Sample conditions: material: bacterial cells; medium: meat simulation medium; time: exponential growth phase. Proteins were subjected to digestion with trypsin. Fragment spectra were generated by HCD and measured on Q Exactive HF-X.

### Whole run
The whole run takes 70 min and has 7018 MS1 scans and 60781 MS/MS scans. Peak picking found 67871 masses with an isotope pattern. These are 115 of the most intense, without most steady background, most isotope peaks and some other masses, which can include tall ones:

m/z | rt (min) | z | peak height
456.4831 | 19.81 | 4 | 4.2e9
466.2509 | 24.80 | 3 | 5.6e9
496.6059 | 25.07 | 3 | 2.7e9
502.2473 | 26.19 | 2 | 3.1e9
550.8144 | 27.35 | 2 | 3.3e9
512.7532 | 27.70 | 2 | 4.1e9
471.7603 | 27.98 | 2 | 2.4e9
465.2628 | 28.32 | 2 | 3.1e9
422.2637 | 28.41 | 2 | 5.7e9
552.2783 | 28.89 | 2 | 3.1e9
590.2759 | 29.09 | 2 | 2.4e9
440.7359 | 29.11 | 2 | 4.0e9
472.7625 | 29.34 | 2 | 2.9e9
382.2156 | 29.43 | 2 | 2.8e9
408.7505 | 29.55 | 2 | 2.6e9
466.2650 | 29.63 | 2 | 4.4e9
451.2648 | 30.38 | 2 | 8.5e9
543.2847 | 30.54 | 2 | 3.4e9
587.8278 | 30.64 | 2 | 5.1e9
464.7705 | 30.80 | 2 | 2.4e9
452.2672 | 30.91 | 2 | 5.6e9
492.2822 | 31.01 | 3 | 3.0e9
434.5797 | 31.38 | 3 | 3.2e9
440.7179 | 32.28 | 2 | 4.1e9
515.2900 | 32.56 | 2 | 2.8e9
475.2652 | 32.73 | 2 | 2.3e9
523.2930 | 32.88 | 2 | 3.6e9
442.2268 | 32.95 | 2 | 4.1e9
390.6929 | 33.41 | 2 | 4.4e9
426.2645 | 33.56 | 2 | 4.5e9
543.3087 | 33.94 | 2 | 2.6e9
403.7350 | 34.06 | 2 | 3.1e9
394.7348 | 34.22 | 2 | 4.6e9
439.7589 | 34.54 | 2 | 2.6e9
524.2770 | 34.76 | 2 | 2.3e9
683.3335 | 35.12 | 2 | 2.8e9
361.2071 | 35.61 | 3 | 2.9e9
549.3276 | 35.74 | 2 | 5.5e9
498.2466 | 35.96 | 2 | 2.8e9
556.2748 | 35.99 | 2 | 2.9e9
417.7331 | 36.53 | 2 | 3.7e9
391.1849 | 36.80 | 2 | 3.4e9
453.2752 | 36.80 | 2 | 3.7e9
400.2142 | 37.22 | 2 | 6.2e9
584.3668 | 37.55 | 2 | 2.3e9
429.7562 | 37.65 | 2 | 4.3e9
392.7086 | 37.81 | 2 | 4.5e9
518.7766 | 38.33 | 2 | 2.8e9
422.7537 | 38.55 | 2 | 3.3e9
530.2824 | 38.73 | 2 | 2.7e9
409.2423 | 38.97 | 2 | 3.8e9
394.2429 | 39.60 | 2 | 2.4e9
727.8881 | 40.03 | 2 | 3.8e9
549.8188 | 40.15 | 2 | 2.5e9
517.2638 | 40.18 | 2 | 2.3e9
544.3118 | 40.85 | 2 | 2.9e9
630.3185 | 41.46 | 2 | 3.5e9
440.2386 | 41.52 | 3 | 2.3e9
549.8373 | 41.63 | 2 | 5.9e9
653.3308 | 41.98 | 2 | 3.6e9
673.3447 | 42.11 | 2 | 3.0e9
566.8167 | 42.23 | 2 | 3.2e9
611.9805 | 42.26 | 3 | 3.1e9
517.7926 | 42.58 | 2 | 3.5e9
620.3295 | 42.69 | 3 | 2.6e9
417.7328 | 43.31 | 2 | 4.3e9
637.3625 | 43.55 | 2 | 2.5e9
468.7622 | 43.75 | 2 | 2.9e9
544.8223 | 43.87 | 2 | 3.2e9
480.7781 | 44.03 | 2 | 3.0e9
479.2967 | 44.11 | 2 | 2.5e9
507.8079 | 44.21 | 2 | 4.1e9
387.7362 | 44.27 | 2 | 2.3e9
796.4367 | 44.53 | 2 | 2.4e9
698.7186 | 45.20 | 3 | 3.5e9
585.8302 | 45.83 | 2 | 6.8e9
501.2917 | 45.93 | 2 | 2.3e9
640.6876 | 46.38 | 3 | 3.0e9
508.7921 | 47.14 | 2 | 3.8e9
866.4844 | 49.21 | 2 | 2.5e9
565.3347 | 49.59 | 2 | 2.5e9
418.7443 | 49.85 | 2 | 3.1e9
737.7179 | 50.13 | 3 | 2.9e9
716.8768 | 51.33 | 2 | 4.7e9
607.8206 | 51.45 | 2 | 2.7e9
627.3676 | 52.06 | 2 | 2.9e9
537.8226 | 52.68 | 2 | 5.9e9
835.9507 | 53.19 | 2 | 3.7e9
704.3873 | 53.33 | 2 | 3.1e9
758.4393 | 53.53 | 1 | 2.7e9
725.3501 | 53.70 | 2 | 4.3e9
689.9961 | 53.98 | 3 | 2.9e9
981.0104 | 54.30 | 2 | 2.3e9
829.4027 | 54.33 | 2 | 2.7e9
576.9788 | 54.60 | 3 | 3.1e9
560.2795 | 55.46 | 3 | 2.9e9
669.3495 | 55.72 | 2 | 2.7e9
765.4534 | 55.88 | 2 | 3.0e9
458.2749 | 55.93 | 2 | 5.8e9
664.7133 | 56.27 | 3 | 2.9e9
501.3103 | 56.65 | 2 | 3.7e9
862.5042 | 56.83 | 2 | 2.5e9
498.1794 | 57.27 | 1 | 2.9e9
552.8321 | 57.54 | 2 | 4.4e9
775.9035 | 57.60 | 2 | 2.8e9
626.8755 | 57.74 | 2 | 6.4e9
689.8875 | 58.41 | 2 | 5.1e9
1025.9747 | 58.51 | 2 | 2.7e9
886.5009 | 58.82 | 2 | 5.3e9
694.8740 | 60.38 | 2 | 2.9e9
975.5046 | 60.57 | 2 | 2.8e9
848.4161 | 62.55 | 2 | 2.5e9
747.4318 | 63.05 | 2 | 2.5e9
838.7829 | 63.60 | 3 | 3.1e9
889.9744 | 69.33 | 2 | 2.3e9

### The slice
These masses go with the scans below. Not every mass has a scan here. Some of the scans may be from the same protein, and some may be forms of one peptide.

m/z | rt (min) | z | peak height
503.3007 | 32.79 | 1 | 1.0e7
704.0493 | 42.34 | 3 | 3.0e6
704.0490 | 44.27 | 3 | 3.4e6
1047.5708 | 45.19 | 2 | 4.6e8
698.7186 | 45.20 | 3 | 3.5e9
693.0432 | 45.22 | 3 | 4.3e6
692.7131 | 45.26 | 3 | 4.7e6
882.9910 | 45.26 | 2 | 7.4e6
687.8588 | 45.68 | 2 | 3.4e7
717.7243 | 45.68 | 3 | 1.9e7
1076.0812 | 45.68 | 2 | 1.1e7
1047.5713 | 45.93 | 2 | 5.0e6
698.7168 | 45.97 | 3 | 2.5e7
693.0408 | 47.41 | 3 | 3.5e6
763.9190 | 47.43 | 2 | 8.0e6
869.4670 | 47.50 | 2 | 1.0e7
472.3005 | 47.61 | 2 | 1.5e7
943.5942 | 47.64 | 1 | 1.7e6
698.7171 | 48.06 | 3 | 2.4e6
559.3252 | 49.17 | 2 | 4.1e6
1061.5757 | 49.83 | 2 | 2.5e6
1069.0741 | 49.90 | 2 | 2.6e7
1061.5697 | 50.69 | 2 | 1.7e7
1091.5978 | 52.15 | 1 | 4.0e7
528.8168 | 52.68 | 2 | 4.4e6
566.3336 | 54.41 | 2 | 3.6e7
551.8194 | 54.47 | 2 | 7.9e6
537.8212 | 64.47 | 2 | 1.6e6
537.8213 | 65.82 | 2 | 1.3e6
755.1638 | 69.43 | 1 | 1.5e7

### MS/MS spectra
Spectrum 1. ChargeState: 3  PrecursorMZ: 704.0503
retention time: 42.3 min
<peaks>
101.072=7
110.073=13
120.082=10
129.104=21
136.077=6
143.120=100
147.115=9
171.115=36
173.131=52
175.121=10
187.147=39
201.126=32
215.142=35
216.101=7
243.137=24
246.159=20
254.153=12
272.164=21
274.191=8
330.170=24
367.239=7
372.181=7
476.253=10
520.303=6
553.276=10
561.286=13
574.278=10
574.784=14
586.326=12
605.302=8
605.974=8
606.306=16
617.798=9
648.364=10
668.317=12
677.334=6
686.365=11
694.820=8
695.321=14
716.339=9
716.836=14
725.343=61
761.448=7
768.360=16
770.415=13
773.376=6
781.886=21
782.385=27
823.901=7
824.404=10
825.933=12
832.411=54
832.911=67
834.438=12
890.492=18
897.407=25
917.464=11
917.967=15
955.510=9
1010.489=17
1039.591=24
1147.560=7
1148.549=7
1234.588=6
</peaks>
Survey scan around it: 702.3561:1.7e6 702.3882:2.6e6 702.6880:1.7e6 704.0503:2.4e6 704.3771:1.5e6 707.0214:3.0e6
Identified fragments: no assignments
Likeliest peptide: unassigned

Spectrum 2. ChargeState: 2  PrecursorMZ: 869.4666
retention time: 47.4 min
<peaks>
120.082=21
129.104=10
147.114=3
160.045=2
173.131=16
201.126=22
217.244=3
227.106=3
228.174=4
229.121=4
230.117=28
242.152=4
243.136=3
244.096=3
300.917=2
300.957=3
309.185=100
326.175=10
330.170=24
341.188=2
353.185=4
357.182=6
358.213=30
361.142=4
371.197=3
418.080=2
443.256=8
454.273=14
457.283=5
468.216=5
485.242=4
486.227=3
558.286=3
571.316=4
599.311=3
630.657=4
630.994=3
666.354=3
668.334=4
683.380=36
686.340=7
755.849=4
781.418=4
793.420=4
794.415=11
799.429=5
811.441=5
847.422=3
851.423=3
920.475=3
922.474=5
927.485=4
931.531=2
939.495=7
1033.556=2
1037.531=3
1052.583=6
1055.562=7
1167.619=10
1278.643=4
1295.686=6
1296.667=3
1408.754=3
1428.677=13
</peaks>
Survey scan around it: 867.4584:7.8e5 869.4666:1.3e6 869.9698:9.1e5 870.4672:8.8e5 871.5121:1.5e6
Identified fragments:
- y2 +PN, 230.117
- y3 +K, 358.213
- y4 +V, 457.283
- y6 +PE, 683.380
- y7 +Q, 811.441
- y8 +Q, 939.495
- y9 +L, 1052.583
- y10 +D, 1167.619
- y11 +Q, 1295.686
- y12 +L, 1408.754
- b2 +SL, 201.126
- b3 +E, 330.170
- b4 +L, 443.256
- b5 +Q, 571.316
- b6 +D, 686.340
- b7 +L, 799.429
- b8 +Q, 927.485
- y3-17, 341.188
- y6-17, 666.354
- y7-17, 794.415
- y8-17, 922.474
- y11-17, 1278.643
- b6-18, 668.334
- b7-18, 781.418
- b9-18, 1037.531
- a2, 173.131
- internal-PE, 227.106
- internal-VK, 228.174
- internal-DL, 229.121
- internal-LQ, 242.152
- internal-LE, 243.136
- internal-QD, 244.096
- internal-PEV, 326.175
- internal-ELQ-18, 353.185
- internal-LQD, 357.182
- internal-ELQ, 371.197
- internal-PEVK, 454.273
- internal-QDLQ, 485.242
- internal-ELQD, 486.227
Likeliest peptide: SLELQDLQQPEVKPN
Conf.: 0.99
Source protein: Zinc-dependent alcohol dehydrogenase family protein (KII88_01880, A0AB35FY11)

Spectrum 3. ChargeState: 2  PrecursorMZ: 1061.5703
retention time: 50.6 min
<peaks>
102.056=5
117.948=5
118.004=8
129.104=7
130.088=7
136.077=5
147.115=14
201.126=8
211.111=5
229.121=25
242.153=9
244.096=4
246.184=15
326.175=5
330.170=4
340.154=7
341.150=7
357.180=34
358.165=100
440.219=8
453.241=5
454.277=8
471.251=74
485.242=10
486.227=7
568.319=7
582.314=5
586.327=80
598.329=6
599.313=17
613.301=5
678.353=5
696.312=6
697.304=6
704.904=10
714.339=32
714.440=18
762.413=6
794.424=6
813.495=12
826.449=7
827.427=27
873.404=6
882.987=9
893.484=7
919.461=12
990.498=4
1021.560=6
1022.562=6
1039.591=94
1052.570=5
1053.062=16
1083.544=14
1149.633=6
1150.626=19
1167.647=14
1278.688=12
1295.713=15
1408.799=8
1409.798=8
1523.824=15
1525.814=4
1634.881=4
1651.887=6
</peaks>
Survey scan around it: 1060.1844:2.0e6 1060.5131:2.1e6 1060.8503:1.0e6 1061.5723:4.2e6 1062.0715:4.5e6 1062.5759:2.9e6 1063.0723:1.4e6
Identified fragments:
- y1 +K, 147.115
- y2 +V, 246.184
- y5 +PNE, 586.327
- y7 +VK, 813.495
- y9 +PE, 1039.591
- y10 +Q, 1167.647
- y11 +Q, 1295.713
- y12 +L, 1408.799
- y12^2+, 704.904
- y13 +D, 1523.824
- y13^2+, 762.413
- y14 +Q, 1651.887
- y14^2+, 826.449
- y15^2+ +L, 882.987
- b2 +[Formyl]-SL, 229.121
- b3 +E, 358.165
- b4 +L, 471.251
- b5 +Q, 599.313
- b6 +D, 714.339
- b7 +L, 827.427
- b9 +QQ, 1083.544
- y1-18, 129.104
- y1-17, 130.088
- y5-18, 568.319
- y9-17, 1022.562
- y10-18, 1149.633
- y10-17, 1150.626
- y11-17, 1278.688
- b2-18, 211.111
- b3-18, 340.154
- b4-18, 453.241
- a2, 201.126
- a3, 330.170
- prec-18^2+, 1052.570
- prec-17^2+, 1053.062
- internal-LQ, 242.153
- internal-QD, 244.096
- internal-PEV, 326.175
- internal-PNE, 341.150
- internal-LQD, 357.180
- internal-PNEV, 440.219
- internal-QDLQ, 485.242
- internal-ELQD, 486.227
- E immonium, 102.056
- y12 isotope, 1409.798
Likeliest peptide: [Formyl]-SLELQDLQQPEVKPNEVK
Conf.: 0.50
Close rivals: S[Formyl]LELQDLQQPEVKPNEVK, 0.40
The doubt is over which residue is modified.
Source protein: Zinc-dependent alcohol dehydrogenase family protein (KII88_01880, A0AB35FY11)

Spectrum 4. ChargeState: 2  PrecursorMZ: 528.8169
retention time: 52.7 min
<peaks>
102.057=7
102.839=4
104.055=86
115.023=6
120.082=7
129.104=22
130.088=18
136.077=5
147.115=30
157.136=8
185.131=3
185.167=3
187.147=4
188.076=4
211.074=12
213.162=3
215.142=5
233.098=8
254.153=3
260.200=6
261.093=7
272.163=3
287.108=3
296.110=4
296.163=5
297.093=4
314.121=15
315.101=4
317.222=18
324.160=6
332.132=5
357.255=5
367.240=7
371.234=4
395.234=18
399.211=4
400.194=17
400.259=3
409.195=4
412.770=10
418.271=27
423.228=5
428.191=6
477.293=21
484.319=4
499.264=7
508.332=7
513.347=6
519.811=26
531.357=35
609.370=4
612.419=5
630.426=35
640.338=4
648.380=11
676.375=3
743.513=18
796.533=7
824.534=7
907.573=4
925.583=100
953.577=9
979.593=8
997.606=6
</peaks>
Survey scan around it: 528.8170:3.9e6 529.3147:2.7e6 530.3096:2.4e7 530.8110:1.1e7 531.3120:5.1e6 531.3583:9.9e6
Identified fragments: no assignments
Likeliest peptide: unknown

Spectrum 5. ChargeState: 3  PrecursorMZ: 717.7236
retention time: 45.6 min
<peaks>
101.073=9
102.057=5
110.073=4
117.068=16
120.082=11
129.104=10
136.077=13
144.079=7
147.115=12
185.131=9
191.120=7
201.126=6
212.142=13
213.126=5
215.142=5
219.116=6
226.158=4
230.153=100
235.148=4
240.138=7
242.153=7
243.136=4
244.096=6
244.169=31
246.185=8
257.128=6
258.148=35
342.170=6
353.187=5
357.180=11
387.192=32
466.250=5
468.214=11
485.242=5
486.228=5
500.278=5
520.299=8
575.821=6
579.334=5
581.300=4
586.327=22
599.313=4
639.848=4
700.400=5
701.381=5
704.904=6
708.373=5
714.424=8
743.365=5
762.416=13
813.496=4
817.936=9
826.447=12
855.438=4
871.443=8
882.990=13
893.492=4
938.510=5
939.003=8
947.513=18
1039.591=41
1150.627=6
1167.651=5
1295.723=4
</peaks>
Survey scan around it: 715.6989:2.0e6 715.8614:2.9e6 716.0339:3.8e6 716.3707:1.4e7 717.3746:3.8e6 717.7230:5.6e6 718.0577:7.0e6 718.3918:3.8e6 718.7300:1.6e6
Identified fragments:
- y1 +K, 147.115
- y2 +V, 246.185
- y5 +PNE, 586.327
- y6 +K, 714.424
- y7 +V, 813.496
- y9 +PE, 1039.591
- y9^2+, 520.299
- y10 +Q, 1167.651
- y11 +Q, 1295.723
- y12^2+ +L, 704.904
- y13^2+ +D, 762.416
- y14^2+ +Q, 826.447
- y15^2+ +L, 882.990
- y16^2+ +E, 947.513
- b2 +[Carbamidomethyl]-SL, 258.148
- b3 +E, 387.192
- b4 +L, 500.278
- b6 +QD, 743.365
- y1-18, 129.104
- y10-17, 1150.627
- y10-17^2+, 575.821
- y11-17^2+, 639.848
- y14-17^2+, 817.936
- y16-18^2+, 938.510
- y16-17^2+, 939.003
- b2-18, 240.138
- a1, 117.068
- a2, 230.153
- internal-LE-28, 215.142
- internal-KP, 226.158
- internal-LQ, 242.153
- internal-LE, 243.136
- internal-QD, 244.096
- internal-QQ, 257.128
- internal-LQD, 357.180
- internal-QDLQ, 485.242
- internal-ELQD, 486.228
- Q immonium, 101.073
- E immonium, 102.057
Likeliest peptide: [Carbamidomethyl]-SLELQDLQQPEVKPNEVK
Conf.: 0.70
Close rivals: something else, 0.30
Source protein: Zinc-dependent alcohol dehydrogenase family protein (KII88_01880, A0AB35FY11), if the peptide is right

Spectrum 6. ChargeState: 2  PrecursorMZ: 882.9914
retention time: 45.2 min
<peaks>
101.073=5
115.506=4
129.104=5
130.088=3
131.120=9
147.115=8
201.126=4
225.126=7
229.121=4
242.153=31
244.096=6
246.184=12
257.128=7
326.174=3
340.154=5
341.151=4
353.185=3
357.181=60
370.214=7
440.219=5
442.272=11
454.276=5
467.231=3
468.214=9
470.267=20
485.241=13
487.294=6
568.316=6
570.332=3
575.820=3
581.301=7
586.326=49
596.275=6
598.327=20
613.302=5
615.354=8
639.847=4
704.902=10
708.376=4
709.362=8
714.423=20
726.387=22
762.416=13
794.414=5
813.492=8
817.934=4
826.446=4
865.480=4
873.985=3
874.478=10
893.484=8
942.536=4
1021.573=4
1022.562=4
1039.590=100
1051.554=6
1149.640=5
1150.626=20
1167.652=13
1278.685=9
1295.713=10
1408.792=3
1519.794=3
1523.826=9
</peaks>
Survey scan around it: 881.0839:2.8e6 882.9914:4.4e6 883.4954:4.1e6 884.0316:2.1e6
Identified fragments:
- y1 +K, 147.115
- y2 +V, 246.184
- y5 +PNE, 586.326
- y6 +K, 714.423
- y7 +V, 813.492
- y8 +E, 942.536
- y9 +P, 1039.590
- y10 +Q, 1167.652
- y11 +Q, 1295.713
- y12 +L, 1408.792
- y12^2+, 704.902
- y13 +D, 1523.826
- y13^2+, 762.416
- y14^2+ +Q, 826.446
- b2 +LQ, 242.153
- b3 +D, 357.181
- b4 +L, 470.267
- b5 +Q, 598.327
- b6 +Q, 726.387
- b9 +PEV, 1051.554
- b13, 1519.794
- y1-18, 129.104
- y1-17, 130.088
- y5-18, 568.316
- y9-18, 1021.573
- y9-17, 1022.562
- y10-18, 1149.640
- y10-17, 1150.626
- y10-17^2+, 575.820
- y11-17, 1278.685
- y11-17^2+, 639.847
- y14-17^2+, 817.934
- b2-17, 225.126
- b3-17, 340.154
- b5-17, 581.301
- b6-18, 708.376
- b6-17, 709.362
- a4, 442.272
- a5, 570.332
- prec-18^2+, 873.985
- prec-17^2+, 874.478
- internal-DL-28, 201.126
- internal-DL, 229.121
- internal-QD, 244.096
- internal-QQ, 257.128
- internal-PEV, 326.174
- internal-PNE, 341.151
- internal-LQQ, 370.214
- internal-PNEV, 440.219
- internal-QDLQ, 485.241
- Q immonium, 101.073
Likeliest peptide: LQDLQQPEVKPNEVK
Conf.: 0.99
Source protein: Zinc-dependent alcohol dehydrogenase family protein (KII88_01880, A0AB35FY11)

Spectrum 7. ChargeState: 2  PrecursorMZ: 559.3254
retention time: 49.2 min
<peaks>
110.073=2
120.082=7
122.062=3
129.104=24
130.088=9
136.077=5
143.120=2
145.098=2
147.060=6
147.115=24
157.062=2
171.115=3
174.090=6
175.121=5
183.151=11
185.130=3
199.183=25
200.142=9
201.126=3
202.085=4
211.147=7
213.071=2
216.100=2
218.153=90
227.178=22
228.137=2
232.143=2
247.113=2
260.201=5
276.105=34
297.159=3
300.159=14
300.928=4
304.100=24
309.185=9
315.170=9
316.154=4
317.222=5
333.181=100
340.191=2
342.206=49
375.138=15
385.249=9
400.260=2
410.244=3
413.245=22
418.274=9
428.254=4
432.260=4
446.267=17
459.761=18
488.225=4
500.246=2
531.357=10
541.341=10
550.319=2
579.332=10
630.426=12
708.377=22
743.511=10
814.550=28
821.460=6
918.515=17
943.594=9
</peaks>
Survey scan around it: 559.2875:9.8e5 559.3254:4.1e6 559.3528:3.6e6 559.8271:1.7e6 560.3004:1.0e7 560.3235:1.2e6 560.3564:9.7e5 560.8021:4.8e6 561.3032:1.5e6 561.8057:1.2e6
Identified fragments:
- y1 +K, 147.115
- y2 +I, 260.201
- y3 +G, 317.222
- y4 +T, 418.274
- y5 +L, 531.357
- y6 +V, 630.426
- y7 +L, 743.511
- y8 +A, 814.550
- y9 +E, 943.594
- b2 +[Carbamyl]-ME, 304.100
- b3 +A, 375.138
- b4 +L, 488.225
- y1-18, 129.104
- y1-17, 130.088
- y4-18, 400.260
- a1, 147.060
- a2, 276.105
- prec-18^2+, 550.319
- internal-LTGI, 385.249
- internal-EALV, 413.245
Likeliest peptide: [Carbamyl]-MEALVLTGIK
Conf.: 0.85
Close rivals: something else, 0.15
Source protein: Zinc-dependent alcohol dehydrogenase family protein (KII88_01880, A0AB35FY11)

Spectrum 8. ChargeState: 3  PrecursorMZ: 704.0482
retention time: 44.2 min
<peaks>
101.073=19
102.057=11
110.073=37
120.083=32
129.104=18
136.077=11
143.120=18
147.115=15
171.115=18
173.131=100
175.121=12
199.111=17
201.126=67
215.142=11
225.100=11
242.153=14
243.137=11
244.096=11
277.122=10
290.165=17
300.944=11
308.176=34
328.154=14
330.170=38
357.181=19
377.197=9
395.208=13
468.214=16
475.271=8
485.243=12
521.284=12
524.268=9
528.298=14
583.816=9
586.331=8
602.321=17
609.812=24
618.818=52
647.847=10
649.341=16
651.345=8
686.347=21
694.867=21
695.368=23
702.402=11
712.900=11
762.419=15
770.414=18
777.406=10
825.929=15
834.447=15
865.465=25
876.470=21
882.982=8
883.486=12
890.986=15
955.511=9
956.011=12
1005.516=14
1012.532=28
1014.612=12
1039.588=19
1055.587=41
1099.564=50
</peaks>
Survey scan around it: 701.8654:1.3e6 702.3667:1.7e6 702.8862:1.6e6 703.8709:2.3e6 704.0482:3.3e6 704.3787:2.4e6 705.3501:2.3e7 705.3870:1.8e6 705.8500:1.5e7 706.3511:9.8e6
Identified fragments:
- y1 +K, 147.115
- y5, 602.321
- y9, 1055.587
- y9^2+, 528.298
- y12^2+ +LQQ, 712.900
- y13^2+ +D, 770.414
- y14^2+ +Q, 834.447
- y15^2+ +L, 890.986
- y16^2+ +E, 955.511
- b2 +SL, 201.126
- b3 +E, 330.170
- b6 +LQD, 686.347
- y1-18, 129.104
- y10-17^2+, 583.816
- y11-17^2+, 647.847
- y14-17^2+, 825.929
- a2, 173.131
- internal-LQD, 357.181
- internal-QDLQ, 485.243
- Q immonium, 101.073
- E immonium, 102.057
- y16^2+ isotope, 956.011
Likeliest peptide: SLELQDLQQPEVKP[Oxidation]NEVK
Conf.: 0.30
Close rivals: SLELQDLQQP[Oxidation]EVKPNEVK, 0.10; something else, 0.60
The doubt is over which residue is modified.
Source protein: Zinc-dependent alcohol dehydrogenase family protein (KII88_01880, A0AB35FY11), if the peptide is right

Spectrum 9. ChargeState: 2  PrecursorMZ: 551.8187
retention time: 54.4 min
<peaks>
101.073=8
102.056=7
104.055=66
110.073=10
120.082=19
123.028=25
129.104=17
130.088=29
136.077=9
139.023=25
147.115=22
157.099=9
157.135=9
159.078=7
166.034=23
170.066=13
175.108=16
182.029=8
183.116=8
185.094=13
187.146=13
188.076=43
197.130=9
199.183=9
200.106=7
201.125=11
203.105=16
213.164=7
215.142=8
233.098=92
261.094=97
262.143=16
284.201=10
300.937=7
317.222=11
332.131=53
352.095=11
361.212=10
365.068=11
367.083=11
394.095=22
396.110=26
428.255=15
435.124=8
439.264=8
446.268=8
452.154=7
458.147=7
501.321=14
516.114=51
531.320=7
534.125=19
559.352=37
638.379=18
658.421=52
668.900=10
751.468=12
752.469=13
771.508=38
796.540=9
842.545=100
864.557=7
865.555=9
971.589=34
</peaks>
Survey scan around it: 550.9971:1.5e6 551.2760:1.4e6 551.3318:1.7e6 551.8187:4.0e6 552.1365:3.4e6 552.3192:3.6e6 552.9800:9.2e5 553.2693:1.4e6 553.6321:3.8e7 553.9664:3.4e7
Identified fragments:
- y1 +K, 147.115
- y3 +GI, 317.222
- y4 +T[Formyl], 446.268
- y5 +L, 559.352
- y6 +V, 658.421
- y7 +L, 771.508
- y8 +A, 842.545
- y9 +E, 971.589
- b2 +ME, 261.094
- b3 +A, 332.131
- y1-18, 129.104
- y1-17, 130.088
- y4-18, 428.255
- a2, 233.098
- internal-LV, 213.164
- internal-ALV, 284.201
- E immonium, 102.056
- M immonium, 104.055
Likeliest peptide: MEALVLT[Formyl]GIK
Conf.: 0.90
Source protein: Zinc-dependent alcohol dehydrogenase family protein (KII88_01880, A0AB35FY11)

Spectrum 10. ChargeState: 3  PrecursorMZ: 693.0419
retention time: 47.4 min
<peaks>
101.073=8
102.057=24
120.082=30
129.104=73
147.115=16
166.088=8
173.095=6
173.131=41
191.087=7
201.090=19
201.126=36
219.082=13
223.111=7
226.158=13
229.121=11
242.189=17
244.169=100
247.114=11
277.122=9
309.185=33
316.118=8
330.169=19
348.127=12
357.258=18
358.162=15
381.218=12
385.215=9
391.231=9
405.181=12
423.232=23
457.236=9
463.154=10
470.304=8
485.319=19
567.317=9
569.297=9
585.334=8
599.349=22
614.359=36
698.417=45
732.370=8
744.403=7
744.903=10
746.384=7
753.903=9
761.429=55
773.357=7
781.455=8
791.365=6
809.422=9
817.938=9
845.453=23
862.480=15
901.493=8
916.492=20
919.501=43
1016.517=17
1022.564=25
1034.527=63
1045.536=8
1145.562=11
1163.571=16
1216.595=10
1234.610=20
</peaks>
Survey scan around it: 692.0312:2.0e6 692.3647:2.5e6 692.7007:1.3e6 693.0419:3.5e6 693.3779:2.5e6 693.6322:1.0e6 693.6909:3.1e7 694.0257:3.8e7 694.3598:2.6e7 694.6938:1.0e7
Identified fragments:
- y1 +K, 147.115
- y5, 569.297
- y9, 1022.564
- y13^2+, 753.903
- y14^2+ +Q, 817.938
- b2 +SL, 201.126
- b3 +E, 330.169
- y1-18, 129.104
- y13-18^2+, 744.903
- y14-17^2+, 809.422
- a2, 173.131
- Q immonium, 101.073
- E immonium, 102.057
Likeliest peptide: SLELQDLQQPEVKPN[Ammonia-loss]EVK
Conf.: 0.35
Close rivals: something else, 0.65
Source protein: Zinc-dependent alcohol dehydrogenase family protein (KII88_01880, A0AB35FY11), if the peptide is right

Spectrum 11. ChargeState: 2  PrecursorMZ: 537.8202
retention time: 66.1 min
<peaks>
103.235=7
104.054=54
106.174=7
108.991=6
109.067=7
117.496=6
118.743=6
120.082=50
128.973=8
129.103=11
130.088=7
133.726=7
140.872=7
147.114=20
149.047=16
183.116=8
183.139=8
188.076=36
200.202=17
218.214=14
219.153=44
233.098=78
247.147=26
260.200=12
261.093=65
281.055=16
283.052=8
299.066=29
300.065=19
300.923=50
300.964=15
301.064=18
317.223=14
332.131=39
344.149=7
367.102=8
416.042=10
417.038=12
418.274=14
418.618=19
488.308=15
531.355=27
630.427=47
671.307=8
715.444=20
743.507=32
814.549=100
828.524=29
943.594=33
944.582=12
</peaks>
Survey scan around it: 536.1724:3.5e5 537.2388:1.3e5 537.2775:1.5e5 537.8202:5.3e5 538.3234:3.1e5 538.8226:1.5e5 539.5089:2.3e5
Relative to scan 9, the neutral mass is about 28.00 Da lighter. Shared peaks include scan 9's b2, b3, y1 and y3. Moved by the same mass: scan 9's y4 to 418.274, y5 to 531.355, y6 to 630.427, y7 to 743.507, y8 to 814.549.
Identified fragments:
- y1 +K, 147.114
- y2 +I, 260.200
- y3 +G, 317.223
- y4 +T, 418.274
- y5 +L, 531.355
- y6 +V, 630.427
- y7 +L, 743.507
- y8 +A, 814.549
- y9 +E, 943.594
- b2 +ME, 261.093
- b3 +A, 332.131
- y1-18, 129.103
- y1-17, 130.088
- a2, 233.098
- M immonium, 104.054
Likeliest peptide: MEALVLTGIK
Conf.: 0.99
Source protein: Zinc-dependent alcohol dehydrogenase family protein (KII88_01880, A0AB35FY11)

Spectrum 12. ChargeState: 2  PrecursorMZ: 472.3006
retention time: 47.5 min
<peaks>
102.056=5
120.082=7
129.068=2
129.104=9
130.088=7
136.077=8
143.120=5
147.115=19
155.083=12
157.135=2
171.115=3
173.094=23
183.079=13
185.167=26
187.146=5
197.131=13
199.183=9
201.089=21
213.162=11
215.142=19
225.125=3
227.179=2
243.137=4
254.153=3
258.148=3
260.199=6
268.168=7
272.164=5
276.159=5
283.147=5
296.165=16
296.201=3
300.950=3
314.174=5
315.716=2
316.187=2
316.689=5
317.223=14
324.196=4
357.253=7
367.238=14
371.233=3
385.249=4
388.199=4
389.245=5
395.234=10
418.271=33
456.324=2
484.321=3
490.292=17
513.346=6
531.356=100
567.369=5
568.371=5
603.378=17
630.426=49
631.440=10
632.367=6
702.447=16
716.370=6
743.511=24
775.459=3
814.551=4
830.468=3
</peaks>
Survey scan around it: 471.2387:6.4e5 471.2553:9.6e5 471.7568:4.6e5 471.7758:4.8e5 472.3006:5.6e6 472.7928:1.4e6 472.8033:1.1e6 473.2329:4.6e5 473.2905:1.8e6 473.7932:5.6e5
Relative to scan 11, this peptide measures about 131.04 Da lighter. Recurring here: that scan's y1, y2, y3, y4, y5, y6, y7 and y8. Moved by the same mass: scan 11's b3 to 201.089 (b2 here).
Identified fragments:
- y1 +K, 147.115
- y2 +I, 260.199
- y3 +G, 317.223
- y4 +T, 418.271
- y5 +L, 531.356
- y6 +V, 630.426
- y6^2+, 315.716
- y7 +L, 743.511
- y8 +A, 814.551
- b2 +EA, 201.089
- b3 +L, 314.174
- y1-18, 129.104
- y1-17, 130.088
- y5-18, 513.346
- b2-18, 183.079
- b3-18, 296.165
- b4-18, 395.234
- a1, 102.056
- a2, 173.094
- internal-GI-28, 143.120
- internal-GI, 171.115
- internal-LV-28, 185.167
- internal-LT-28, 187.146
- internal-LT-18, 197.131
- internal-LV, 213.162
- internal-LT, 215.142
- internal-LTG-18, 254.153
- internal-LTG, 272.164
- internal-VLTG, 371.233
- internal-LTGI, 385.249
Likeliest peptide: EALVLTGIK
Conf.: 0.99
Source protein: Zinc-dependent alcohol dehydrogenase family protein (KII88_01880, A0AB35FY11)

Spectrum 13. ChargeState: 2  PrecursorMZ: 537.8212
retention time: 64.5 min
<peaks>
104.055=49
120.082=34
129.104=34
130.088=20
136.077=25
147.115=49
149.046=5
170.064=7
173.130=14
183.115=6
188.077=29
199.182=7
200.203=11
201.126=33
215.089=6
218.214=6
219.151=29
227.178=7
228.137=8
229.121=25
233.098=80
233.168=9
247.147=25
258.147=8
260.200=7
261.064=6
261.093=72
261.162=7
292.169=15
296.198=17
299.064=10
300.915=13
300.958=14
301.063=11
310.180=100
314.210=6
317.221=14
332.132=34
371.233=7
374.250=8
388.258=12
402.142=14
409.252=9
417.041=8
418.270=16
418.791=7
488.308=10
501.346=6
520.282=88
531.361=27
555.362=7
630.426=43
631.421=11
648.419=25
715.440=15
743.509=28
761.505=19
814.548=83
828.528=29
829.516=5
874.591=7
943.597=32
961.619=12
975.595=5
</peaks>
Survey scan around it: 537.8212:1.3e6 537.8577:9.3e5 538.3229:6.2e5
The same precursor as scan 11, but 2 min earlier. The peaks in common include scan 11's y2, y3, y4, y5, y6, y7, y8 and y9.
Identified fragments:
- y1 +K, 147.115
- y2 +I, 260.200
- y3 +G, 317.221
- y4 +T, 418.270
- y5 +L, 531.361
- y6 +V, 630.426
- y7 +L, 743.509
- y8 +A, 814.548
- y9 +E, 943.597
- b2 +ME, 261.093
- b3 +A, 332.132
- y1-18, 129.104
- y1-17, 130.088
- a2, 233.098
- internal-VLTG, 371.233
- M immonium, 104.055
Likeliest peptide: MEALVLTGIK
Conf.: 0.99
Source protein: Zinc-dependent alcohol dehydrogenase family protein (KII88_01880, A0AB35FY11)
Likely co-fragmented peptide: LSILFLLQK (2+), giving b2 201.126, b3 314.210, y3 388.258, y4 501.346, y5 648.419, y6 761.505, y7 874.591, y8 961.619

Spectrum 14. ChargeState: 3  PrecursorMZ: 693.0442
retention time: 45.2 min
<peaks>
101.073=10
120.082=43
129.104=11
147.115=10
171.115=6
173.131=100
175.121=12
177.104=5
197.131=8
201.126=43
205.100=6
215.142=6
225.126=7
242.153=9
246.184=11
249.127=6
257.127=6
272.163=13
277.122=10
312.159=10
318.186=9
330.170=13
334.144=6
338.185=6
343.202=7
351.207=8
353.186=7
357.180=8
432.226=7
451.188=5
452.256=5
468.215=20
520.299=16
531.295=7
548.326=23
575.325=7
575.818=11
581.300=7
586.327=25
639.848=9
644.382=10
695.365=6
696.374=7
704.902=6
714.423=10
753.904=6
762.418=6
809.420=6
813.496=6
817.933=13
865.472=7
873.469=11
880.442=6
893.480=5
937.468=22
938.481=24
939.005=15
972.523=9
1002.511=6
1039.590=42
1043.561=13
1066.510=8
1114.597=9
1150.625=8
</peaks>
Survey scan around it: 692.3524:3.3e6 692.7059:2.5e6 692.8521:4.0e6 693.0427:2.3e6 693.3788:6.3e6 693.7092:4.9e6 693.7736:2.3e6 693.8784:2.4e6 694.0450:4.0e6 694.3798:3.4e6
Identified fragments: no assignments
Likeliest peptide: unknown

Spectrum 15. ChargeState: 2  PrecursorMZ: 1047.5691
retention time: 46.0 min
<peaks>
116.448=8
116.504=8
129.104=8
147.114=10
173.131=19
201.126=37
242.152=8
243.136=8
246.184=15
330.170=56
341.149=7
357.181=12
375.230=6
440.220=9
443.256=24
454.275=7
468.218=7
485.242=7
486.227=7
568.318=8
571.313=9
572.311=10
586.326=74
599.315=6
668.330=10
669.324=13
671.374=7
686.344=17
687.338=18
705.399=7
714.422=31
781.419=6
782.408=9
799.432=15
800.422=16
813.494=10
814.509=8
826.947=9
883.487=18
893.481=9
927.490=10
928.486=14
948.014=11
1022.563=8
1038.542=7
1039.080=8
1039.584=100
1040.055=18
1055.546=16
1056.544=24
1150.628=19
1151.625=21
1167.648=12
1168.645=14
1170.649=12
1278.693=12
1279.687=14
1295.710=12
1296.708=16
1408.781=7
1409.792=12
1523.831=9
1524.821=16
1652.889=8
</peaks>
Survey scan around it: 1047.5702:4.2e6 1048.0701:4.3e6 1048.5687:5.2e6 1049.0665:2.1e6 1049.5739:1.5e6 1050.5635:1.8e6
Compared with scan 6, this peptide measures about 329.16 Da heavier. Recurring here: that scan's y2, y5, y6, y7, y9, y10, y11 and y13. Moved by the same mass: scan 6's b2 to 571.313 (b5 here), b3 to 686.344 (b6 here), b4 to 799.432 (b7 here), b5 to 927.490 (b8 here), b6 to 1055.546 (b9 here).
Identified fragments:
- y1 +K, 147.114
- y2 +V, 246.184
- y3 +E, 375.230
- y5 +PN, 586.326
- y6 +K, 714.422
- y7 +V, 813.494
- y9 +PE, 1039.584
- y10 +Q, 1167.648
- y11 +Q, 1295.710
- y13 +DL, 1523.831
- b2 +SL, 201.126
- b3 +E, 330.170
- b4 +L, 443.256
- b5 +Q, 571.313
- b6 +D, 686.344
- b7 +L, 799.432
- b8 +Q, 927.490
- b9 +Q, 1055.546
- y1-18, 129.104
- y5-18, 568.318
- y9-17, 1022.563
- y10-17, 1150.628
- y11-17, 1278.693
- b6-18, 668.330
- b6-17, 669.324
- b7-18, 781.419
- b7-17, 782.408
- a2, 173.131
- internal-LQ, 242.152
- internal-LE, 243.136
- internal-PNE, 341.149
- internal-LQD, 357.181
- internal-PNEV, 440.220
- internal-QDLQ, 485.242
- internal-ELQD, 486.227
- y10-17 isotope, 1151.625
- y10 isotope, 1168.645
- y11-17 isotope, 1279.687
- y11 isotope, 1296.708
Likeliest peptide: SLELQDLQQPEVKPNEVK
Conf.: 0.99
Source protein: Zinc-dependent alcohol dehydrogenase family protein (KII88_01880, A0AB35FY11)

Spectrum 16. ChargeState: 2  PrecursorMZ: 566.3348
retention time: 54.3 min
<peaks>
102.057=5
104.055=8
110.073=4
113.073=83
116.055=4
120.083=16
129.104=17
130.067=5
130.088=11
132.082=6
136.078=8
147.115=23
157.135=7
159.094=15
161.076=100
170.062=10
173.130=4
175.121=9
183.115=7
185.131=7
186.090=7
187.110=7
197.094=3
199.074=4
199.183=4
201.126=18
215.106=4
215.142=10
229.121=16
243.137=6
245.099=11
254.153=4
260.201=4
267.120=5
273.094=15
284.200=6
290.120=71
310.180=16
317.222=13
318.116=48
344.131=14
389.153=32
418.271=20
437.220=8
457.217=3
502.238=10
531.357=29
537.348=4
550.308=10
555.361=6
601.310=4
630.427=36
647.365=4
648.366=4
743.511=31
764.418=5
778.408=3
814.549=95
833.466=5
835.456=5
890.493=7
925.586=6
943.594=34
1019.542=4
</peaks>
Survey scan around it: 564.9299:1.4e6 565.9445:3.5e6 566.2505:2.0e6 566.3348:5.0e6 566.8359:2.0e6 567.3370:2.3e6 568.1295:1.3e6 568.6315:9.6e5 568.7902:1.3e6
Compared with scan 13, the neutral mass is about 57.03 Da heavier. Shared peaks include scan 13's y2, y3, y4, y5, y6, y7, y8 and y9. Moved by the same mass: that scan's b2 to 318.116, b3 to 389.153.
Identified fragments:
- y1 +K, 147.115
- y2 +I, 260.201
- y3 +G, 317.222
- y4 +T, 418.271
- y5 +L, 531.357
- y6 +V, 630.427
- y7 +L, 743.511
- y8 +A, 814.549
- y9 +E, 943.594
- b2 +[Carbamidomethyl]-ME, 318.116
- b3 +A, 389.153
- b4 +L, 502.238
- b5 +V, 601.310
- y1-18, 129.104
- y1-17, 130.088
- y9-18, 925.586
- a1, 161.076
- a2, 290.120
- internal-AL-28, 157.135
- internal-AL, 185.131
- internal-LT, 215.142
- internal-ALV, 284.200
- E immonium, 102.057
- M immonium, 104.055
Likeliest peptide: [Carbamidomethyl]-MEALVLTGIK
Conf.: 0.80
Close rivals: M[Carbamidomethyl]EALVLTGIK, 0.10
The doubt is over which residue is modified.
Source protein: Zinc-dependent alcohol dehydrogenase family protein (KII88_01880, A0AB35FY11)

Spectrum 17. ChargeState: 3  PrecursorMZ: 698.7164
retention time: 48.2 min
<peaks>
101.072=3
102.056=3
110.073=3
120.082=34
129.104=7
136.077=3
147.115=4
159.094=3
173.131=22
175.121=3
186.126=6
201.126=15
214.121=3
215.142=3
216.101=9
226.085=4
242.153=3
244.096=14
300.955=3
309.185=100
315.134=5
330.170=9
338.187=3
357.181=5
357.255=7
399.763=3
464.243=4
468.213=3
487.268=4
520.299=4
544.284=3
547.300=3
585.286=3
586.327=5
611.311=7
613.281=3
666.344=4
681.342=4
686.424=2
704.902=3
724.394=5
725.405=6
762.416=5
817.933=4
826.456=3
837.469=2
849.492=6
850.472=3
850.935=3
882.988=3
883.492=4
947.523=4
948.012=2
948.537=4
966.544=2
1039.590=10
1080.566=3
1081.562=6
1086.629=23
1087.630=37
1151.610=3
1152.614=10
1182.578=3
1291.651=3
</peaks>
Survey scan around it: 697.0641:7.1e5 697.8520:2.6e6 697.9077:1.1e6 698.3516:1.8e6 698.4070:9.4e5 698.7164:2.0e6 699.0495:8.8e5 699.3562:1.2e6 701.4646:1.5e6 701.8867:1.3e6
The same neutral mass as scan 15, at another charge, but 2 min later. Recurring here: scan 15's b2, b3, y1, y5 and y9.
Identified fragments:
- y1 +K, 147.115
- y5, 586.327
- y9, 1039.590
- y9^2+, 520.299
- y12^2+ +LQQ, 704.902
- y13^2+ +D, 762.416
- y15^2+ +LQ, 882.988
- b2 +SL, 201.126
- b3 +E, 330.170
- b10, 1152.614
- y1-18, 129.104
- y14-17^2+, 817.933
- a2, 173.131
- Q immonium, 101.072
- E immonium, 102.056
- y15^2+ isotope, 883.492
Likeliest peptide: SLELQDLQQPEVKPNEVK
Conf.: 0.90
Source protein: Zinc-dependent alcohol dehydrogenase family protein (KII88_01880, A0AB35FY11)
Likely co-fragmented peptide: NEADQLIFSTEK (2+), giving b2 244.096, b3 315.134, y4 464.243, y5 611.311, y6 724.394, y9 1080.566, y10 1151.610

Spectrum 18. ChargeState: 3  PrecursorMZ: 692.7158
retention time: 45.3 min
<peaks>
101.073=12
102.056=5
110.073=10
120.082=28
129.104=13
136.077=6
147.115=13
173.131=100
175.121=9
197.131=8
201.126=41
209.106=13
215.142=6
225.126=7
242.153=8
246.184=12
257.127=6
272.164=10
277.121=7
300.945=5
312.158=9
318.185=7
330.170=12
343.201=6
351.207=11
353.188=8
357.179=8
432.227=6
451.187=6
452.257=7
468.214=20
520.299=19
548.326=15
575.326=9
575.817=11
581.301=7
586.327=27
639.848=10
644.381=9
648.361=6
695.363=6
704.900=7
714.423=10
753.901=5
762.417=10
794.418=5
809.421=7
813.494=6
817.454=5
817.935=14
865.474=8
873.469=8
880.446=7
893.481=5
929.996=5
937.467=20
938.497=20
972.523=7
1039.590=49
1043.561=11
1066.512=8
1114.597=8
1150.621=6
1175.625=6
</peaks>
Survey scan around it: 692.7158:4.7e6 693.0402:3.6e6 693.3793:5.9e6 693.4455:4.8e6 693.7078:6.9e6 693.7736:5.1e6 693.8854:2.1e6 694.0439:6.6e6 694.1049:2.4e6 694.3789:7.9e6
Relative to scan 15, the neutral mass is about 18.00 Da lighter. Recurring here: scan 15's b2, b3, y1, y2, y5, y6, y7 and y9.
Identified fragments:
- y1 +K, 147.115
- y2 +V, 246.184
- y5 +PNE, 586.327
- y6 +K, 714.423
- y7 +V, 813.494
- y9 +PE, 1039.590
- y9^2+, 520.299
- y11^2+ +QQ, 648.361
- y12^2+ +L, 704.900
- y16^2+, 938.497
- b2 +SL, 201.126
- b3 +E, 330.170
- y1-18, 129.104
- y10-17, 1150.621
- y10-18^2+, 575.326
- y10-17^2+, 575.817
- y11-17^2+, 639.848
- y15-17^2+, 865.474
- y16-17^2+, 929.996
- b3-18, 312.158
- a2, 173.131
- internal-LQ, 242.153
- internal-QQ, 257.127
- internal-LQD[Dehydrated]L, 452.257
- internal-ELQD[Dehydrated], 468.214
- Q immonium, 101.073
- E immonium, 102.056
Likeliest peptide: SLELQD[Dehydrated]LQQPEVKPNEVK
Conf.: 0.65
Close rivals: SLE[Dehydrated]LQDLQQPEVKPNEVK, 0.10; something else, 0.25
The doubt is over which residue is modified.
Source protein: Zinc-dependent alcohol dehydrogenase family protein (KII88_01880, A0AB35FY11), if the peptide is right

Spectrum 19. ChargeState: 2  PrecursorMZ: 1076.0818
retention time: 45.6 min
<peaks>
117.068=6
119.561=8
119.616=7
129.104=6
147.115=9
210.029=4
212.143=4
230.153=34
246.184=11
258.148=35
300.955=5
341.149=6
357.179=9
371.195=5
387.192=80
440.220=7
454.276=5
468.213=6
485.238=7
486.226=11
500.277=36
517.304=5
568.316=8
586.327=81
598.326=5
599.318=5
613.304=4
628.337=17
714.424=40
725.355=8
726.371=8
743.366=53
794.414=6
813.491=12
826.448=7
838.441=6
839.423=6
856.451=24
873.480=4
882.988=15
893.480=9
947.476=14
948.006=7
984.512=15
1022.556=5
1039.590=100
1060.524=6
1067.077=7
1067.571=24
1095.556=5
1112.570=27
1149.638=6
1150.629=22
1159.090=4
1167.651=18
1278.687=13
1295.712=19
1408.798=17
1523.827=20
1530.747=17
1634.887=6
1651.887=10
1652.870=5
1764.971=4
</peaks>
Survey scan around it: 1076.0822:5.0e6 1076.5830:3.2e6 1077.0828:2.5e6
Compared with scan 17, the neutral mass is about 57.02 Da heavier. The peaks in common include that scan's y1, y5, y9 and y15^2+. Moved by the same mass: scan 17's b2 to 258.148, b3 to 387.192.
Identified fragments:
- y1 +K, 147.115
- y2 +V, 246.184
- y5 +PNE, 586.327
- y6 +K, 714.424
- y7 +V, 813.491
- y9 +PE, 1039.590
- y10 +Q, 1167.651
- y11 +Q, 1295.712
- y12 +L, 1408.798
- y13 +D, 1523.827
- y14 +Q, 1651.887
- y14^2+, 826.448
- y15 +L, 1764.971
- y15^2+, 882.988
- b2 +[Carbamidomethyl]-SL, 258.148
- b3 +E, 387.192
- b4 +L, 500.277
- b5 +Q, 628.337
- b6 +D, 743.366
- b7 +L, 856.451
- b8 +Q, 984.512
- b9 +Q, 1112.570
- y1-18, 129.104
- y5-18, 568.316
- y9-17, 1022.556
- y10-18, 1149.638
- y10-17, 1150.629
- y11-17, 1278.687
- b6-18, 725.355
- b7-18, 838.441
- b7-17, 839.423
- a1, 117.068
- a2, 230.153
- prec-18^2+, 1067.077
- prec-17^2+, 1067.571
- internal-PNE, 341.149
- internal-LQD, 357.179
- internal-ELQ, 371.195
- internal-PNEV, 440.220
- internal-QDLQ, 485.238
- internal-ELQD, 486.226
Likeliest peptide: [Carbamidomethyl]-SLELQDLQQPEVKPNEVK
Conf.: 0.70
Close rivals: something else, 0.30
Source protein: Zinc-dependent alcohol dehydrogenase family protein (KII88_01880, A0AB35FY11), if the peptide is right

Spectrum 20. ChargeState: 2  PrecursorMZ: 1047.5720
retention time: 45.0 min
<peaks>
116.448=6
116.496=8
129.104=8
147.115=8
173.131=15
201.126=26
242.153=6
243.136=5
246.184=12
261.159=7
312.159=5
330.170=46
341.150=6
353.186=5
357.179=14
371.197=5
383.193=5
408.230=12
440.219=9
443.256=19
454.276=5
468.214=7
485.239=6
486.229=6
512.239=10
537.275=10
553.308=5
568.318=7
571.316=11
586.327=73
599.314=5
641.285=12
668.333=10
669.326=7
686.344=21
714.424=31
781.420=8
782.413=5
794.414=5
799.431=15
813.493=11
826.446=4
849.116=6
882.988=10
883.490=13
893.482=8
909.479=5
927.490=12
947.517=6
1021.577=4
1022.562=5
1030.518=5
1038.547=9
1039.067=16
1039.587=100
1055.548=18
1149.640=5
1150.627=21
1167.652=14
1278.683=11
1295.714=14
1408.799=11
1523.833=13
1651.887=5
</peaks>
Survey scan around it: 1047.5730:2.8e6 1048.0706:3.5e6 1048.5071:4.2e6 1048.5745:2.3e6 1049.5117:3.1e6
The same neutral mass as scan 17, in a different charge state, but 3 min earlier. Shared peaks include scan 17's b2, b3, y1, y5, y9 and y15^2+.
Identified fragments:
- y1 +K, 147.115
- y2 +V, 246.184
- y5 +PNE, 586.327
- y6 +K, 714.424
- y7 +V, 813.493
- y9 +PE, 1039.587
- y10 +Q, 1167.652
- y11 +Q, 1295.714
- y12 +L, 1408.799
- y13 +D, 1523.833
- y14 +Q, 1651.887
- y14^2+, 826.446
- y15^2+ +L, 882.988
- y16^2+ +E, 947.517
- b2 +SL, 201.126
- b3 +E, 330.170
- b4 +L, 443.256
- b5 +Q, 571.316
- b6 +D, 686.344
- b7 +L, 799.431
- b8 +Q, 927.490
- b9 +Q, 1055.548
- y1-18, 129.104
- y5-18, 568.318
- y9-18, 1021.577
- y9-17, 1022.562
- y10-18, 1149.640
- y10-17, 1150.627
- y11-17, 1278.683
- b3-18, 312.159
- b5-18, 553.308
- b6-18, 668.333
- b7-18, 781.420
- b8-18, 909.479
- a2, 173.131
- prec-17^2+, 1039.067
- internal-LQ, 242.153
- internal-LE, 243.136
- internal-PNE, 341.150
- internal-ELQ-18, 353.186
- internal-LQD, 357.179
- internal-ELQ, 371.197
- internal-PNEV, 440.219
- internal-QDLQ, 485.239
- internal-ELQD, 486.229
- y15^2+ isotope, 883.490
Likeliest peptide: SLELQDLQQPEVKPNEVK
Conf.: 0.99
Source protein: Zinc-dependent alcohol dehydrogenase family protein (KII88_01880, A0AB35FY11)

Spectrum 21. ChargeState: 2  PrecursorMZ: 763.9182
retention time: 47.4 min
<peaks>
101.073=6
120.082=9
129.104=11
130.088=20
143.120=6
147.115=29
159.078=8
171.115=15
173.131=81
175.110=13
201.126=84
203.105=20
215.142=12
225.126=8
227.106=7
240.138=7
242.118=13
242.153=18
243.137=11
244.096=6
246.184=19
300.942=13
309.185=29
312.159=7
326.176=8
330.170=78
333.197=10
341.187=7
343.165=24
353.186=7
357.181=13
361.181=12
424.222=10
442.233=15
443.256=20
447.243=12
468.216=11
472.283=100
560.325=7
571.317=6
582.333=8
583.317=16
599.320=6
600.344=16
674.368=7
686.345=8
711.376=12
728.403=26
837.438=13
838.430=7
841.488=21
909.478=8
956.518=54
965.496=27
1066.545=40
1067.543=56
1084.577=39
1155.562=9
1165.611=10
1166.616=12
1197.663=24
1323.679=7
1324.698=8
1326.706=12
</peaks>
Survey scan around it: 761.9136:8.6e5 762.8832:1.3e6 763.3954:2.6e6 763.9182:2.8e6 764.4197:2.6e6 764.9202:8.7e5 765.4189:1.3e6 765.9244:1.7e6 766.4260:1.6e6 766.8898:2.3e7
Relative to scan 2, the neutral mass is about 211.10 Da lighter. Recurring here: that scan's b2, b3, b4, b5 and b6. Moved by the same mass: that scan's y3 to 147.115 (y1 here), y4 to 246.184 (y2 here), y6 to 472.283 (y4 here), y7 to 600.344 (y5 here), y8 to 728.403 (y6 here).
Identified fragments:
- y1 +K, 147.115
- y2 +V, 246.184
- y4 +PE, 472.283
- y5 +Q, 600.344
- y6 +Q, 728.403
- y7 +L, 841.488
- y8 +D, 956.518
- y9 +Q, 1084.577
- y10 +L, 1197.663
- y11 +E, 1326.706
- b2 +SL, 201.126
- b3 +E, 330.170
- b4 +L, 443.256
- b5 +Q, 571.317
- b6 +D, 686.345
- y1-18, 129.104
- y1-17, 130.088
- y5-18, 582.333
- y5-17, 583.317
- y6-17, 711.376
- y9-17, 1067.543
- b3-18, 312.159
- b8-18, 909.478
- a2, 173.131
- internal-LE-28, 215.142
- internal-LE-18, 225.126
- internal-PE, 227.106
- internal-LQ, 242.153
- internal-LE, 243.137
- internal-QD, 244.096
- internal-PEV, 326.176
- internal-LQD, 357.181
- Q immonium, 101.073
Likeliest peptide: SLELQDLQQPEVK
Conf.: 0.99
Source protein: Zinc-dependent alcohol dehydrogenase family protein (KII88_01880, A0AB35FY11)

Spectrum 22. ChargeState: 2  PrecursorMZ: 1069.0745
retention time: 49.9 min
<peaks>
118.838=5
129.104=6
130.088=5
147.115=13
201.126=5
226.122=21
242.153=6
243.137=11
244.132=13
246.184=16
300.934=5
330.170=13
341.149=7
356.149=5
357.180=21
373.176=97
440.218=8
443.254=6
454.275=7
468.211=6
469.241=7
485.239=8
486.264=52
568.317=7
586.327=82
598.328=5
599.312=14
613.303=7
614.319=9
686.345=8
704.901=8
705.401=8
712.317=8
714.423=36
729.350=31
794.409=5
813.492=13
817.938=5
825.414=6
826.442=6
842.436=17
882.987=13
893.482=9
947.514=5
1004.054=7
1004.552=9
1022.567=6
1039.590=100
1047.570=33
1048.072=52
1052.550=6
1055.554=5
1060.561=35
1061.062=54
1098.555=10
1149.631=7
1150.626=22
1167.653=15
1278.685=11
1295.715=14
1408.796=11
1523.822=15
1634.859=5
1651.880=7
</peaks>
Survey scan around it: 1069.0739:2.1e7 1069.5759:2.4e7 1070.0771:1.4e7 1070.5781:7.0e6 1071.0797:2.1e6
Compared with scan 20, the neutral mass is about 43.01 Da heavier. Recurring here: that scan's y10, y11, y12, y13, y14, y14^2+, y15^2+ and y16^2+. Moved by the same mass: scan 20's b2 to 244.132, b3 to 373.176, b4 to 486.264, b5 to 614.319, b6 to 729.350.
Identified fragments:
- y1 +K, 147.115
- y2 +V, 246.184
- y5 +PNE, 586.327
- y6 +K, 714.423
- y7 +V, 813.492
- y9 +PE, 1039.590
- y10 +Q, 1167.653
- y11 +Q, 1295.715
- y12 +L, 1408.796
- y12^2+, 704.901
- y13 +D, 1523.822
- y14 +Q, 1651.880
- y14^2+, 826.442
- y15^2+ +L, 882.987
- y16^2+ +E, 947.514
- y17^2+ +L, 1004.054
- b2 +[Carbamyl]-SL, 244.132
- b3 +E, 373.176
- b4 +L, 486.264
- b5 +Q, 614.319
- b6 +D, 729.350
- b7 +L, 842.436
- b9 +QQ, 1098.555
- y1-18, 129.104
- y1-17, 130.088
- y5-18, 568.317
- y9-17, 1022.567
- y10-18, 1149.631
- y10-17, 1150.626
- y11-17, 1278.685
- y14-17, 1634.859
- y14-17^2+, 817.938
- b2-18, 226.122
- b6-17, 712.317
- b7-17, 825.414
- prec-17^2+, 1060.561
- internal-LQ, 242.153
- internal-LE, 243.137
- internal-PNE, 341.149
- internal-LQD, 357.180
- internal-PNEV, 440.218
- internal-PEVK, 454.275
- internal-QDLQ, 485.239
- y12^2+ isotope, 705.401
- y17^2+ isotope, 1004.552
- prec-17^2+ isotope, 1061.062
Likeliest peptide: [Carbamyl]-SLELQDLQQPEVKPNEVK
Conf.: 0.85
Close rivals: something else, 0.15
Source protein: Zinc-dependent alcohol dehydrogenase family protein (KII88_01880, A0AB35FY11)

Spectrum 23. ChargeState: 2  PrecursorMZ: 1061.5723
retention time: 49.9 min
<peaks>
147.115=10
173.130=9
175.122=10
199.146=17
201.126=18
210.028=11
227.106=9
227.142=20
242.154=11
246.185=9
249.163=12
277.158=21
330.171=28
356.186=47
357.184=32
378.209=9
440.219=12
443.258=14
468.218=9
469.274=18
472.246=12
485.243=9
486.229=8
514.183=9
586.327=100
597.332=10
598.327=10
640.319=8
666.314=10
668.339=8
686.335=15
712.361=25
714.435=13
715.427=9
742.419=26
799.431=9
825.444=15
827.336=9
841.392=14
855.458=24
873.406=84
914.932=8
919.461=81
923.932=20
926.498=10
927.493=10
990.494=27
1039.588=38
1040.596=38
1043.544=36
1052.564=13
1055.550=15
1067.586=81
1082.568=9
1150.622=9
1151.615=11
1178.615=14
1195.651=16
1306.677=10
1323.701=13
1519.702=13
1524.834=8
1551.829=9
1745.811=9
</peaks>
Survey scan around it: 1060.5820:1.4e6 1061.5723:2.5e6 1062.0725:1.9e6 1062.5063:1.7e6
Compared with scan 20, this peptide measures about 28.00 Da heavier. Shared peaks include that scan's b3, b4, b7, b8, b9, y1, y2 and y5. Moved by the same mass: that scan's y6 to 742.419, y9 to 1067.586, y10 to 1195.651, y11 to 1323.701, y13 to 1551.829.
Identified fragments:
- y1 +K, 147.115
- y2 +V, 246.185
- y5 +PNE, 586.327
- y6 +K[Formyl], 742.419
- y9 +PEV, 1067.586
- y10 +Q, 1195.651
- y10^2+, 598.327
- y11 +Q, 1323.701
- y13 +DL, 1551.829
- b2 +SL, 201.126
- b3 +E, 330.171
- b4 +L, 443.258
- b7 +QDL, 799.431
- b8 +Q, 927.493
- b9 +Q, 1055.550
- y4-17, 472.246
- y10-17, 1178.615
- y11-17, 1306.677
- b6-18, 668.339
- a2, 173.130
- prec-18^2+, 1052.564
- internal-LQD, 357.184
- internal-PNEV, 440.219
- internal-QDLQ, 485.243
- internal-ELQD, 486.229
Likeliest peptide: SLELQDLQQPEVK[Formyl]PNEVK
Conf.: 0.90
Source protein: Zinc-dependent alcohol dehydrogenase family protein (KII88_01880, A0AB35FY11)

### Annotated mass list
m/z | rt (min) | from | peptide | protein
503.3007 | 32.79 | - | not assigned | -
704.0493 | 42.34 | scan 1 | not assigned | -
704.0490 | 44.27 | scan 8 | SLELQDLQQPEVKP[Oxidation]NEVK (only a guess) | Zinc-dependent alcohol dehydrogenase family protein (A0AB35FY11), if the peptide is right
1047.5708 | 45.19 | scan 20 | SLELQDLQQPEVKPNEVK | Zinc-dependent alcohol dehydrogenase family protein (A0AB35FY11)
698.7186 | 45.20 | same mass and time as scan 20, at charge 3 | SLELQDLQQPEVKPNEVK | Zinc-dependent alcohol dehydrogenase family protein (A0AB35FY11)
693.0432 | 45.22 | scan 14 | not assigned | -
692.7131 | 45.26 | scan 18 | SLELQD[Dehydrated]LQQPEVKPNEVK (uncertain) | Zinc-dependent alcohol dehydrogenase family protein (A0AB35FY11), if the peptide is right
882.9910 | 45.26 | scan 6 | LQDLQQPEVKPNEVK | Zinc-dependent alcohol dehydrogenase family protein (A0AB35FY11)
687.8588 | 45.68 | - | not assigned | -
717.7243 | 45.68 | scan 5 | [Carbamidomethyl]-SLELQDLQQPEVKPNEVK (uncertain) | Zinc-dependent alcohol dehydrogenase family protein (A0AB35FY11), if the peptide is right
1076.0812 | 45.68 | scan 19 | [Carbamidomethyl]-SLELQDLQQPEVKPNEVK (uncertain) | Zinc-dependent alcohol dehydrogenase family protein (A0AB35FY11), if the peptide is right
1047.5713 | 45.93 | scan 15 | SLELQDLQQPEVKPNEVK | Zinc-dependent alcohol dehydrogenase family protein (A0AB35FY11)
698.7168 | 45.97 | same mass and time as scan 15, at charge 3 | SLELQDLQQPEVKPNEVK | Zinc-dependent alcohol dehydrogenase family protein (A0AB35FY11)
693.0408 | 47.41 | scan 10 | SLELQDLQQPEVKPN[Ammonia-loss]EVK (only a guess) | Zinc-dependent alcohol dehydrogenase family protein (A0AB35FY11), if the peptide is right
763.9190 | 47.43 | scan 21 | SLELQDLQQPEVK | Zinc-dependent alcohol dehydrogenase family protein (A0AB35FY11)
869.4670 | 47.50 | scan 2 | SLELQDLQQPEVKPN | Zinc-dependent alcohol dehydrogenase family protein (A0AB35FY11)
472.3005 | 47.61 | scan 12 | EALVLTGIK | Zinc-dependent alcohol dehydrogenase family protein (A0AB35FY11)
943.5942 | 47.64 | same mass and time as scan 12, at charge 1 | EALVLTGIK | Zinc-dependent alcohol dehydrogenase family protein (A0AB35FY11)
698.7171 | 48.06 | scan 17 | SLELQDLQQPEVKPNEVK | Zinc-dependent alcohol dehydrogenase family protein (A0AB35FY11)
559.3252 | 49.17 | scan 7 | [Carbamyl]-MEALVLTGIK | Zinc-dependent alcohol dehydrogenase family protein (A0AB35FY11)
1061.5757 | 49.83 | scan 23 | SLELQDLQQPEVK[Formyl]PNEVK | Zinc-dependent alcohol dehydrogenase family protein (A0AB35FY11)
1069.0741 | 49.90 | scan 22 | [Carbamyl]-SLELQDLQQPEVKPNEVK | Zinc-dependent alcohol dehydrogenase family protein (A0AB35FY11)
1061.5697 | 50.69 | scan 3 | [Formyl]-SLELQDLQQPEVKPNEVK (site uncertain) | Zinc-dependent alcohol dehydrogenase family protein (A0AB35FY11)
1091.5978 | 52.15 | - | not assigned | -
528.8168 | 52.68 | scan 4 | not assigned | -
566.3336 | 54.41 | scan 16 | [Carbamidomethyl]-MEALVLTGIK (site uncertain) | Zinc-dependent alcohol dehydrogenase family protein (A0AB35FY11)
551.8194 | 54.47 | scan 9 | MEALVLT[Formyl]GIK | Zinc-dependent alcohol dehydrogenase family protein (A0AB35FY11)
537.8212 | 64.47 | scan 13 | MEALVLTGIK | Zinc-dependent alcohol dehydrogenase family protein (A0AB35FY11)
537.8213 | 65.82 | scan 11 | MEALVLTGIK | Zinc-dependent alcohol dehydrogenase family protein (A0AB35FY11)
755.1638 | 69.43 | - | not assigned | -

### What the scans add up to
- Scans 2, 3, 6, 7, 9, 11, 12, 13, 15, 16, 17, 20, 21, 22 and 23: 6 peptides of Zinc-dependent alcohol dehydrogenase family protein (KII88_01880, A0AB35FY11). These scans cover residues 1-28 of its 338 residues. Scans 5, 8, 10, 18 and 19 may belong here too.